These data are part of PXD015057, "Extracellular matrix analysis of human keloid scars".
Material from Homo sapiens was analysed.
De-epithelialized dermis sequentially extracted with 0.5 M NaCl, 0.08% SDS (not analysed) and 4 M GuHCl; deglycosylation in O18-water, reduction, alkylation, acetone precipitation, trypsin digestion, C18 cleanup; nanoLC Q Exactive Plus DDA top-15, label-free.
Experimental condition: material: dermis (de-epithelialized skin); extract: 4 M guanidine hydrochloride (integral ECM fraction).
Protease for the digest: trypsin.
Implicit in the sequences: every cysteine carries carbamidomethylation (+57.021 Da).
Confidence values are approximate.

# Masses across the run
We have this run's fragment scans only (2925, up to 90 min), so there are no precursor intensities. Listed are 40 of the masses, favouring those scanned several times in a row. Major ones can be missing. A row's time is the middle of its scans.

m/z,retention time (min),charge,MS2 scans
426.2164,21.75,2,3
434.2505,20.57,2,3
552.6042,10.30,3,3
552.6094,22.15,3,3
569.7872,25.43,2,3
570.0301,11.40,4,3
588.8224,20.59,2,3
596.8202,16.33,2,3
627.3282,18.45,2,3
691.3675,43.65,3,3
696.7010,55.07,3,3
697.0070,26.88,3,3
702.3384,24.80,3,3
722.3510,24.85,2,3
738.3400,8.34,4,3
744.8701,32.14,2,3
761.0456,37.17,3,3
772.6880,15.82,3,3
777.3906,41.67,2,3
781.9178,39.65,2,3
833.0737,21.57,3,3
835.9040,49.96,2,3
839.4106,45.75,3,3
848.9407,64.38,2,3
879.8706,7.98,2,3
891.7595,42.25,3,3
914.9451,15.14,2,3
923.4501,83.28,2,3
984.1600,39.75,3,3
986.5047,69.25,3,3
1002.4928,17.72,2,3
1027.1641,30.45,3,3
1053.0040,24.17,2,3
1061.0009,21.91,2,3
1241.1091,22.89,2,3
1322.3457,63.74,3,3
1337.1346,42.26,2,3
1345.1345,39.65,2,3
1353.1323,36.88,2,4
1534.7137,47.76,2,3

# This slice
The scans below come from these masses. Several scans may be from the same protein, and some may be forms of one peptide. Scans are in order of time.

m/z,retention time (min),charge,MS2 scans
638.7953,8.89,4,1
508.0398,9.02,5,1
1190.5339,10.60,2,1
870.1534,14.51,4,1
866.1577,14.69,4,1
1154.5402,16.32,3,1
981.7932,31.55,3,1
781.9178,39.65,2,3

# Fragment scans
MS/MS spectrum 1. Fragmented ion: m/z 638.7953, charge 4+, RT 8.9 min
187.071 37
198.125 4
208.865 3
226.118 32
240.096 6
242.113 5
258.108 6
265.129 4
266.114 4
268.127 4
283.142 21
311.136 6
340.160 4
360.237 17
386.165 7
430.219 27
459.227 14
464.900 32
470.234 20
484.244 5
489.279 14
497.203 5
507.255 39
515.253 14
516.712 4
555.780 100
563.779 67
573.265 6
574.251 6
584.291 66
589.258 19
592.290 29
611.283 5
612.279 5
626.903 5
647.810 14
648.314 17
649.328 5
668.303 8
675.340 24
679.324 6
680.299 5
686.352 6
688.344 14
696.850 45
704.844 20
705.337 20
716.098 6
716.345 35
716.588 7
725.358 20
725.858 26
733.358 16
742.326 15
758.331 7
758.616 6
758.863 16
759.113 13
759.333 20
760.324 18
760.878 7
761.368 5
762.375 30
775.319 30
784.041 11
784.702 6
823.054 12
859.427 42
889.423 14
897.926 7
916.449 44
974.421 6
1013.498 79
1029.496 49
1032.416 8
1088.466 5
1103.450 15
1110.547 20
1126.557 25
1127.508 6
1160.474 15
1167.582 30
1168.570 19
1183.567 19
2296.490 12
Candidate: no reliable match

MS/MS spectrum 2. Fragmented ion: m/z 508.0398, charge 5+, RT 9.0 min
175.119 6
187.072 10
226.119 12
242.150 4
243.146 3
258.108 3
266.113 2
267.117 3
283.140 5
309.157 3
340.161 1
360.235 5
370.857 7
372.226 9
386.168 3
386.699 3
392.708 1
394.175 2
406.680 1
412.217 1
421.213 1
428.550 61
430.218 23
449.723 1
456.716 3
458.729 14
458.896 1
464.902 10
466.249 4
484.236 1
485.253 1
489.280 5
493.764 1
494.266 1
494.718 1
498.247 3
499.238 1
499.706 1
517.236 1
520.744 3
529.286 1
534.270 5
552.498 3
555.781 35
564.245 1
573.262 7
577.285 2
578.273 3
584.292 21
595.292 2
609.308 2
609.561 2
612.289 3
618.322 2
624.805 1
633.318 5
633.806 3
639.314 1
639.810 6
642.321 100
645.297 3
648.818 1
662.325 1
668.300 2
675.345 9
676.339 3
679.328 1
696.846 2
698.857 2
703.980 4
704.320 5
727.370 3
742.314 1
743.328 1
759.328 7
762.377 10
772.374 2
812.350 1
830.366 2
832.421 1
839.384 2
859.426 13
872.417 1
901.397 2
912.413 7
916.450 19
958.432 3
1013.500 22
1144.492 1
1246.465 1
Candidate: GESGNKGEP[Oxidation]GSAGPQGPPGPSGEEGKR
Certainty: 70%
Protein: Collagen alpha-2(I) chain (COL1A2, P08123), if the peptide is right
Ions assigned:
175.119 → y1
187.072 → b2
226.119 → internal PQ
243.146 → internal NK
258.108 → internal P[Oxidation]GS
283.140 → internal GPQ
309.157 → internal GPPG
340.161 → internal GPQG
360.235 → y3
370.857 → y11^3
386.168 → internal P[Oxidation]GSAG
421.213 → y8-H2O^2
430.218 → y8^2
449.723 → y9-H2O^2
458.729 → y9^2
464.902 → y14^3
489.280 → y4
498.247 → y10-H2O^2
534.270 → internal PQGPPG
555.781 → y11^2
573.262 → b6
584.292 → y12^2
618.322 → y5
639.314 → y13-H2O^2
639.810 → y13-NH3^2
675.345 → y6
696.846 → y14^2
759.328 → b8
762.377 → y7
830.366 → b19-H2O^2
839.384 → b19^2
859.426 → y8
916.450 → y9
1013.500 → y10
1144.492 → b13

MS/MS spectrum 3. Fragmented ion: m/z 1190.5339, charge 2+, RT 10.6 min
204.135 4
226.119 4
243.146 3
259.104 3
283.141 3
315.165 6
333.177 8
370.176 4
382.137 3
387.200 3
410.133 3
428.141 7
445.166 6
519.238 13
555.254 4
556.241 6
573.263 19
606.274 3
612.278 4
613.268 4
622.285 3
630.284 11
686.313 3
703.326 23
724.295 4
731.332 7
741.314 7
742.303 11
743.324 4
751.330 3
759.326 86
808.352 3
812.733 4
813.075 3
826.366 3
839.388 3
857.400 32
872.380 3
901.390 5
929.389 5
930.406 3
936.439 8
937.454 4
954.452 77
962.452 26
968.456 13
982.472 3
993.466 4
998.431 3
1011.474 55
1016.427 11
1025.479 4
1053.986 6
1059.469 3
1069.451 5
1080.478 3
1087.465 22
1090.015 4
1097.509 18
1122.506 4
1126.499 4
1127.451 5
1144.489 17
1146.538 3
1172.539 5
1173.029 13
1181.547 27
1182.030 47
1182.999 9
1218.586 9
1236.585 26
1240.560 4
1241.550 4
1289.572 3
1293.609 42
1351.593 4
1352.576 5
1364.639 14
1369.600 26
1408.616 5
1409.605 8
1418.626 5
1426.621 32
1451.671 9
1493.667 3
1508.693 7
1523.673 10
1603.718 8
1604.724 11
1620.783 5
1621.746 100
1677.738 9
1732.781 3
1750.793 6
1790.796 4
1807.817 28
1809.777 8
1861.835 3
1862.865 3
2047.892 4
Candidate: GESGNKGEP[Oxidation]GSAGPQGPPGPSGEEGK
Certainty: 90%
Protein: Collagen alpha-2(I) chain (COL1A2, P08123)
Ions assigned:
204.135 → y2
226.119 → internal PQ
243.146 → internal NK
259.104 → internal SGN
283.141 → internal GPQ
315.165 → y3-H2O
333.177 → y3
387.200 → internal SGNK
428.141 → b5-NH3
445.166 → b5
519.238 → y5
555.254 → b6-H2O
556.241 → b6-NH3
573.263 → b6
606.274 → y6
612.278 → b7-H2O
630.284 → b7
703.326 → y7
731.332 → a8
741.314 → b8-H2O
742.303 → b8-NH3
743.324 → y8-NH3
759.326 → b8
857.400 → y9
872.380 → b9
929.389 → b10
936.439 → y10-H2O
954.452 → y10
968.456 → y21^2
993.466 → y11-H2O
1011.474 → y11
1016.427 → b11
1025.479 → y22^2
1053.986 → y23^2
1059.469 → a12
1069.451 → b12-H2O
1087.465 → b12
1097.509 → y24^2
1122.506 → y12-NH3
1127.451 → b13-NH3
1144.489 → b13
1182.030 → precursor-NH3^2
1218.586 → y13-H2O
1236.585 → y13
1241.550 → b14
1293.609 → y14
1351.593 → b15-H2O
1352.576 → b15-NH3
1364.639 → y15
1369.600 → b15
1408.616 → b16-H2O
1409.605 → b16-NH3
1426.621 → b16
1451.671 → y16
1508.693 → y17
1523.673 → b17
1604.724 → y18-NH3
1621.746 → y18
1677.738 → b19
1732.781 → y19-H2O
1750.793 → y19
1790.796 → y20-NH3
1807.817 → y20
1861.835 → b21
2047.892 → b23

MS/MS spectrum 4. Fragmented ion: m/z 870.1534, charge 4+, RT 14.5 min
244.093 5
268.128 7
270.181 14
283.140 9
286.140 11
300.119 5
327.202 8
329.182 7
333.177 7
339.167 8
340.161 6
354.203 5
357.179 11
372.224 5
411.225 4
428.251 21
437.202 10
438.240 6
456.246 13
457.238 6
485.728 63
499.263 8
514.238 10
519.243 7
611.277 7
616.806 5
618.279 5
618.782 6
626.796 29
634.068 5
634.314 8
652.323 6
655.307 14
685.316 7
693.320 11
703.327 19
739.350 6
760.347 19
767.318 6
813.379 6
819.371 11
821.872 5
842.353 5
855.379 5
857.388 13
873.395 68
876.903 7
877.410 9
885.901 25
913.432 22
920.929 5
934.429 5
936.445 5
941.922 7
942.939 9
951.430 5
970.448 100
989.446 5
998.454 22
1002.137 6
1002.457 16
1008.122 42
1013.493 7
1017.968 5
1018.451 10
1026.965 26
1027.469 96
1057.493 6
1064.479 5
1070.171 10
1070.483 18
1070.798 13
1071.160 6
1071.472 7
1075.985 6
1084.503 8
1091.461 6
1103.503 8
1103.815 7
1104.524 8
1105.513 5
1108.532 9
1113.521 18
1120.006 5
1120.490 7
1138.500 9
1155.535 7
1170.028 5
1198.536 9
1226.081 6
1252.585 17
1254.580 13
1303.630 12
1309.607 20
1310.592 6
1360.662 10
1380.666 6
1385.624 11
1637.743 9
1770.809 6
Relative to scan 3, this peptide measures about 1097.53 Da heavier. The peaks in common include scan 3's y3, y5 and y7.
Candidate: GLVGEP[Oxidation]GP[Oxidation]AGSKGESGNKGEP[Oxidation]GSAGPQGPP[Oxidation]GPSGEEGK
Certainty: 70%
Protein: Collagen alpha-2(I) chain (COL1A2, P08123), if the peptide is right
Ions assigned:
268.128 → internal GPP[Oxidation]
270.181 → b3
283.140 → internal GPQ
286.140 → internal VGE
300.119 → internal GEP[Oxidation]
327.202 → b4
333.177 → y3
340.161 → internal GPQG
428.251 → a5
437.202 → y9^2
438.240 → b5-H2O
456.246 → b5
457.238 → internal P[Oxidation]AGSK
485.728 → y10^2
514.238 → y11^2
519.243 → y5
618.279 → y13-NH3^2
618.782 → y13-NH3^2 isotope
626.796 → y13^2
655.307 → y14^2
685.316 → y7-H2O
703.327 → y7
739.350 → b8
760.347 → y8
819.371 → y18^2
855.379 → y9-H2O
873.395 → y9
920.929 → b20^2
936.445 → b11-H2O
951.430 → y31^3
970.448 → y10
1008.122 → y33^3
1027.469 → y11
1075.985 → b24-H2O^2
1104.524 → b25-H2O^2
1105.513 → y24^2
1113.521 → b25^2
1138.500 → y12-NH3
1155.535 → y12
1170.028 → y25^2
1198.536 → y26^2
1226.081 → b27^2
1252.585 → y13
1254.580 → b28^2
1309.607 → y14
1637.743 → y18

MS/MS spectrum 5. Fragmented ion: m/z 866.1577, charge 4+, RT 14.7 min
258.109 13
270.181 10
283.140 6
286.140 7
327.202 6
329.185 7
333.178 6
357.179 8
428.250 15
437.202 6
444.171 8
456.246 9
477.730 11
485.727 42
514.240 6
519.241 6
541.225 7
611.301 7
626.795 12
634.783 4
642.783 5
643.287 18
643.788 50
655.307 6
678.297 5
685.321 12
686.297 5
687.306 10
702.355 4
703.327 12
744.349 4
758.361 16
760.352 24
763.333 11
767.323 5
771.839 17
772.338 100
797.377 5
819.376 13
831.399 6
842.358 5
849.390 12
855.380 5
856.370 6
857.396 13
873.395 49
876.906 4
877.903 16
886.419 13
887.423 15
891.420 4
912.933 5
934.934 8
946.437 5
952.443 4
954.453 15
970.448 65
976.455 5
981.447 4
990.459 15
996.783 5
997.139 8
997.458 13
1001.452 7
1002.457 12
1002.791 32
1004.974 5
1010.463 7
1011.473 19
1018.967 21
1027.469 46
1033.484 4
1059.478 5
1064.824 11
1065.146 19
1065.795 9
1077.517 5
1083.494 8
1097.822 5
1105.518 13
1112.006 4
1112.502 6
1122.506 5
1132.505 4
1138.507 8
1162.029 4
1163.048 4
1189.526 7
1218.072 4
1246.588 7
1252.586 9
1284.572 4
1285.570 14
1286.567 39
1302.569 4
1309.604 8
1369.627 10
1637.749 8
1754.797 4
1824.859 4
Candidate: GLVGEP[Oxidation]GPAGSKGESGNKGEP[Oxidation]GSAGPQGPP[Oxidation]GPSGEEGK
Certainty: 30%
Protein: Collagen alpha-2(I) chain (COL1A2, P08123), if the peptide is right
Ions assigned:
258.109 → internal P[Oxidation]GS
270.181 → b3
283.140 → internal GPQ
286.140 → internal VGE
327.202 → b4
333.178 → y3
428.250 → a5
437.202 → y9^2
456.246 → b5
485.727 → y10^2
514.240 → y11^2
519.241 → y5
541.225 → internal P[Oxidation]GPSGE
626.795 → y13^2
655.307 → y14^2
685.321 → y7-H2O
686.297 → y7-NH3
703.327 → y7
760.352 → y8
819.376 → y18^2
831.399 → b28^3
855.380 → y9-H2O
856.370 → y9-NH3
873.395 → y9
912.933 → b20^2
952.443 → y10-H2O
970.448 → y10
976.455 → y21^2
1002.791 → y33^3
1027.469 → y11
1033.484 → y22^2
1064.824 → y35^3
1105.518 → b25^2
1138.507 → y12-NH3
1189.526 → y26-H2O^2
1218.072 → b27^2
1246.588 → b28^2
1252.586 → y13
1309.604 → y14
1637.749 → y18
1824.859 → b20

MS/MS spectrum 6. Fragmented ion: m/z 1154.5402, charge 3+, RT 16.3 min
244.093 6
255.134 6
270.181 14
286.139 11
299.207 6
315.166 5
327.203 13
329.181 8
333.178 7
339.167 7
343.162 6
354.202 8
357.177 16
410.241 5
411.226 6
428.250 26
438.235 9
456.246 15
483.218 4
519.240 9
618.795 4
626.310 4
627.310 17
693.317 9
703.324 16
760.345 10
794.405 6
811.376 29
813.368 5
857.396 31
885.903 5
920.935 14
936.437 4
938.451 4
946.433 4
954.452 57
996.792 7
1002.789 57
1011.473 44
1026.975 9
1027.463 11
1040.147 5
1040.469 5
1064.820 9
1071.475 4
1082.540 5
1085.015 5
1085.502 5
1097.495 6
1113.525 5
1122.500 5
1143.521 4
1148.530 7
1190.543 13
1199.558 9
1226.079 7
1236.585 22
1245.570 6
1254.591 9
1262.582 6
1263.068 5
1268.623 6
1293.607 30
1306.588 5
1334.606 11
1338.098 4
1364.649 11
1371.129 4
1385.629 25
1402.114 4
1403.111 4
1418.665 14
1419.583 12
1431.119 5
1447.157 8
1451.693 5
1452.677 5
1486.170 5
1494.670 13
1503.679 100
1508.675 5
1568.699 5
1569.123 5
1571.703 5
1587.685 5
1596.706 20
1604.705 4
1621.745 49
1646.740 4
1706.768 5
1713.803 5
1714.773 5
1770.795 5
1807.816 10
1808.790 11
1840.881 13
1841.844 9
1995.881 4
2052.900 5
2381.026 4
Candidate: GLVGEP[Oxidation]GP[Oxidation]AGSKGESGNKGEP[Oxidation]GSAGPQGPPGPSGEEGK
Certainty: 45%
Protein: Collagen alpha-2(I) chain (COL1A2, P08123), if the peptide is right
Ions assigned:
270.181 → b3
286.139 → internal VGE
299.207 → a4
315.166 → y3-H2O
327.203 → b4
333.178 → y3
339.167 → internal PGPS
343.162 → y7-H2O^2
428.250 → a5
438.235 → b5-H2O
456.246 → b5
483.218 → internal P[Oxidation]GSAGP
519.240 → y5
618.795 → y13^2
626.310 → b7
703.324 → y7
760.345 → y8
811.376 → y18^2
857.396 → y9
920.935 → b20^2
936.437 → b11-H2O
954.452 → b11
1011.473 → y11
1040.469 → b23-H2O^2
1064.820 → y35^3
1082.540 → b12
1085.015 → b24^2
1097.495 → y24^2
1113.525 → b25^2
1122.500 → y12-NH3
1148.530 → precursor-H2O^3
1190.543 → y26^2
1226.079 → b27^2
1236.585 → y13
1245.570 → b28-H2O^2
1254.591 → b28^2
1268.623 → b14
1293.607 → y14
1364.649 → y15
1371.129 → b31-H2O^2
1418.665 → y31^2
1447.157 → y32^2
1451.693 → y16
1494.670 → y33-H2O^2
1503.679 → y33^2
1508.675 → y17
1587.685 → y35-H2O^2
1596.706 → y35^2
1604.705 → y18-NH3
1621.745 → y18
1807.816 → y20
1840.881 → b20

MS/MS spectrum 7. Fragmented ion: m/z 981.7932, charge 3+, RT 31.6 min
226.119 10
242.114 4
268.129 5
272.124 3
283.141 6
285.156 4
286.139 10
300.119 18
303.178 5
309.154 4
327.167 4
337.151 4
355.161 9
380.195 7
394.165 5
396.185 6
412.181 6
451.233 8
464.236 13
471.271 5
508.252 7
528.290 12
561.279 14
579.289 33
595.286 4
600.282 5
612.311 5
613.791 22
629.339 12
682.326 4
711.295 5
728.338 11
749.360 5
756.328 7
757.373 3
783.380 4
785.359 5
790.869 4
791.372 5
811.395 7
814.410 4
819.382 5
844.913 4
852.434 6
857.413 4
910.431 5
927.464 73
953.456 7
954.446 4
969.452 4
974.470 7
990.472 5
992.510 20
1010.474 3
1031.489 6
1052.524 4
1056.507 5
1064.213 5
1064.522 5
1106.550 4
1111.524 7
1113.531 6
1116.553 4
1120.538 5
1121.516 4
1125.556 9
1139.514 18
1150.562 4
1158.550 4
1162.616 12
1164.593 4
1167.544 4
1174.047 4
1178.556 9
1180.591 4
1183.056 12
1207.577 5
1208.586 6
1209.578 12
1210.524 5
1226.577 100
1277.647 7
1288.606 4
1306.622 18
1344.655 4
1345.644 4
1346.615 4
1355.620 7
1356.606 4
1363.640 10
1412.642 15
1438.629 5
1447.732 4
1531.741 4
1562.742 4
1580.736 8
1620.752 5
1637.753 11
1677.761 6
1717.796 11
Candidate: GPPGAAGAP[Oxidation]GPQGFQGPAGEP[Oxidation]GEP[Oxidation]GQTGPAGAR
Certainty: 70%
Protein: Collagen alpha-2(I) chain (COL1A2, P08123), if the peptide is right
Ions assigned:
226.119 → internal PQ
242.114 → internal GAP[Oxidation]
268.129 → internal P[Oxidation]GP
283.141 → internal GPQ
300.119 → internal GEP[Oxidation]
303.178 → y3
309.154 → b4
327.167 → internal TGPA
355.161 → internal PAGE
380.195 → b5
396.185 → internal P[Oxidation]GPQ
451.233 → b6
464.236 → y10^2
471.271 → y5
508.252 → b7
528.290 → y6
561.279 → b8-H2O
579.289 → b8
600.282 → internal P[Oxidation]GPQGF
612.311 → y7-NH3
613.791 → y13^2
629.339 → y7
749.360 → b10
790.869 → y17^2
791.372 → y17^2 isotope
814.410 → y9
819.382 → y18^2
910.431 → y10-NH3
927.464 → y10
974.470 → b12
1031.489 → b13
1056.507 → y11
1113.531 → y12
1150.562 → a14
1174.047 → y25-H2O^2
1178.556 → b14
1183.056 → y25^2
1226.577 → y13
1288.606 → b15-H2O
1306.622 → b15
1346.615 → y30^2
1355.620 → y14
1363.640 → b16
1412.642 → y15
1531.741 → b18
1580.736 → y17
1637.753 → y18
1717.796 → b20

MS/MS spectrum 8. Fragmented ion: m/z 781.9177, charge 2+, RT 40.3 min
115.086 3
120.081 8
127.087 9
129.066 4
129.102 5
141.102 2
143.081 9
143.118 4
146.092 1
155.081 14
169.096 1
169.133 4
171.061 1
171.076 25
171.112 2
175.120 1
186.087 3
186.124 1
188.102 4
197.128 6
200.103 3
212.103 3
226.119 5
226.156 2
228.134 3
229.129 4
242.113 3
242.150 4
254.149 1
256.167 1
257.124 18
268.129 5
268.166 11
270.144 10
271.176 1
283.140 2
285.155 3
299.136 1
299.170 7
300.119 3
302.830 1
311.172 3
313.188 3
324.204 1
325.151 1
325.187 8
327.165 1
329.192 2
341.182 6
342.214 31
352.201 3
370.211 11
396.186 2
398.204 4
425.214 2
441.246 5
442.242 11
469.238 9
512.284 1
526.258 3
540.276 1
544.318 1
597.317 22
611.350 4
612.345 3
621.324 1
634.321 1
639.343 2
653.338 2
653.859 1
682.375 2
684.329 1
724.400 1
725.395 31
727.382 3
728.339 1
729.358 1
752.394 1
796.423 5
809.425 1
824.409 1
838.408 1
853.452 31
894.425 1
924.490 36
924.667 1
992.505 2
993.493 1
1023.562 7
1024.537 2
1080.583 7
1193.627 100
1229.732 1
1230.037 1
Candidate: GAAGLP[Oxidation]GVAGAP[Oxidation]GLP[Oxidation]GPR
Certainty: 75%
Protein: Collagen alpha-2(I) chain (COL1A2, P08123), if the peptide is right
Ions assigned:
115.086 → internal AA-CO
127.087 → internal GP-CO
129.066 → b2
143.081 → internal AA
143.118 → internal GL-CO
155.081 → internal GP
171.076 → internal P[Oxidation]G
171.112 → internal GL
175.120 → y1
200.103 → b3
228.134 → internal GVA
229.129 → a4
242.113 → internal GAP[Oxidation]
242.150 → internal AGL
257.124 → b4
268.129 → internal P[Oxidation]GP
270.144 → internal P[Oxidation]GV
285.155 → internal GVAG
299.136 → internal GAP[Oxidation]G
299.170 → internal VAGA
313.188 → internal AAGL
329.192 → y3
341.182 → internal GLP[Oxidation]G
342.214 → a5
352.201 → b5-H2O
370.211 → b5
398.204 → internal P[Oxidation]GVAG
425.214 → y4-NH3
442.242 → y4
469.238 → internal P[Oxidation]GVAGA
512.284 → y11^2
540.276 → b7
597.317 → y13^2
611.350 → a8
612.345 → y6
639.343 → b8
653.859 → y14^2
682.375 → y15^2
725.395 → y7
796.423 → y8
853.452 → y9
924.490 → y10
1023.562 → y11
1080.583 → y12
1193.627 → y13

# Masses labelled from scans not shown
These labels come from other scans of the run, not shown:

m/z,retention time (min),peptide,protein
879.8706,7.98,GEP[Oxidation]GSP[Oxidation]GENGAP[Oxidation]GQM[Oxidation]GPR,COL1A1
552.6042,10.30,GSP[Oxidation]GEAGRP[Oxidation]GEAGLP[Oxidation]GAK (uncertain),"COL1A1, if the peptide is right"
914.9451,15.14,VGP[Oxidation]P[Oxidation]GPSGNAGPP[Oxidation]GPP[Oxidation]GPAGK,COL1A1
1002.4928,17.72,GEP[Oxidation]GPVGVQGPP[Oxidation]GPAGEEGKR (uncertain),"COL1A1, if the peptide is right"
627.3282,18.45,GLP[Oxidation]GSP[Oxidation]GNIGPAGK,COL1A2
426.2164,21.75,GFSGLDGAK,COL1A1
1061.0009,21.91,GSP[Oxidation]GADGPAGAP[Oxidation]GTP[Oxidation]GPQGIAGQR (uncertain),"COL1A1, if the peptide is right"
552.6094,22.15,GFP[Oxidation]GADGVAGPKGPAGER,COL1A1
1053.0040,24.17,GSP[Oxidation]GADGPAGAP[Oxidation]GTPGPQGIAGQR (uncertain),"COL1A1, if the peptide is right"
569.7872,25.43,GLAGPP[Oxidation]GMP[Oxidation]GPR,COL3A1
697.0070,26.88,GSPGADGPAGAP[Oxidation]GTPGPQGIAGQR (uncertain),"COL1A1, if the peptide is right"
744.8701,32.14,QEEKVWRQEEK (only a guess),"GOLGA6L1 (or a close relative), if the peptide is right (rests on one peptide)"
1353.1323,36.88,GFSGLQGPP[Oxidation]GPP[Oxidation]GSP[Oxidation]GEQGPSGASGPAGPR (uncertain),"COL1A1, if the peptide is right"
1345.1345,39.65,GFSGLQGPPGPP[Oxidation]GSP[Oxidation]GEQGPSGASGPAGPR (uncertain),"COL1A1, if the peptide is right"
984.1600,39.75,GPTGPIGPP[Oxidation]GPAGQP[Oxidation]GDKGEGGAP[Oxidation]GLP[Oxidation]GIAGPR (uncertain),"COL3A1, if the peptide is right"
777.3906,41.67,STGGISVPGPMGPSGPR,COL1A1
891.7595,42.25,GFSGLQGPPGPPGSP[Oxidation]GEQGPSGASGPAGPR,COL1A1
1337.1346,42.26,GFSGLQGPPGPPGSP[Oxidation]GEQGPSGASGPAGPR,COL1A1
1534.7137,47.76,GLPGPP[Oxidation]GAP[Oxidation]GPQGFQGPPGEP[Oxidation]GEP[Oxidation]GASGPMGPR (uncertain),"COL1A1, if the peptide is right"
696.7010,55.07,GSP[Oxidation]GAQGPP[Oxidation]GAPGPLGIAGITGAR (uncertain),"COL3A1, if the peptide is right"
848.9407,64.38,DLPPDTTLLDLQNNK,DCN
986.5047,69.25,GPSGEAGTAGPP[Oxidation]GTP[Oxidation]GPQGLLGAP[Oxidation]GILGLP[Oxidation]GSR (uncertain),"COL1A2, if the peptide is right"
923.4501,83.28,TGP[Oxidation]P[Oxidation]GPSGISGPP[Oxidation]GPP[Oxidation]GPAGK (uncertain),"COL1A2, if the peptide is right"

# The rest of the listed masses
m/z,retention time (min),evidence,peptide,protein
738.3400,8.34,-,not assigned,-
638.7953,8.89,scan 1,not assigned,-
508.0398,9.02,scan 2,GESGNKGEP[Oxidation]GSAGPQGPPGPSGEEGKR (uncertain),"COL1A2, if the peptide is right"
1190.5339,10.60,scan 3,GESGNKGEP[Oxidation]GSAGPQGPPGPSGEEGK,COL1A2
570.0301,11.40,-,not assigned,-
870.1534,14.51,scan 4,GLVGEP[Oxidation]GP[Oxidation]AGSKGESGNKGEP[Oxidation]GSAGPQGPP[Oxidation]GPSGEEGK (uncertain),"COL1A2, if the peptide is right"
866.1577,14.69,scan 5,GLVGEP[Oxidation]GPAGSKGESGNKGEP[Oxidation]GSAGPQGPP[Oxidation]GPSGEEGK (only a guess),"COL1A2, if the peptide is right"
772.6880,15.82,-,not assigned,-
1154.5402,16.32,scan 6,GLVGEP[Oxidation]GP[Oxidation]AGSKGESGNKGEP[Oxidation]GSAGPQGPPGPSGEEGK (only a guess),"COL1A2, if the peptide is right"
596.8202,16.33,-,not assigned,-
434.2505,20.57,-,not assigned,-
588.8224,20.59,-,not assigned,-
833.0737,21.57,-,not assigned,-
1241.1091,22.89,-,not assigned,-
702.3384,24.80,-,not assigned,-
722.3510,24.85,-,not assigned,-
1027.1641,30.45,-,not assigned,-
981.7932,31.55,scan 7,GPPGAAGAP[Oxidation]GPQGFQGPAGEP[Oxidation]GEP[Oxidation]GQTGPAGAR (uncertain),"COL1A2, if the peptide is right"
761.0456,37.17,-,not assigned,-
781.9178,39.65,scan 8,GAAGLP[Oxidation]GVAGAP[Oxidation]GLP[Oxidation]GPR (uncertain),"COL1A2, if the peptide is right"
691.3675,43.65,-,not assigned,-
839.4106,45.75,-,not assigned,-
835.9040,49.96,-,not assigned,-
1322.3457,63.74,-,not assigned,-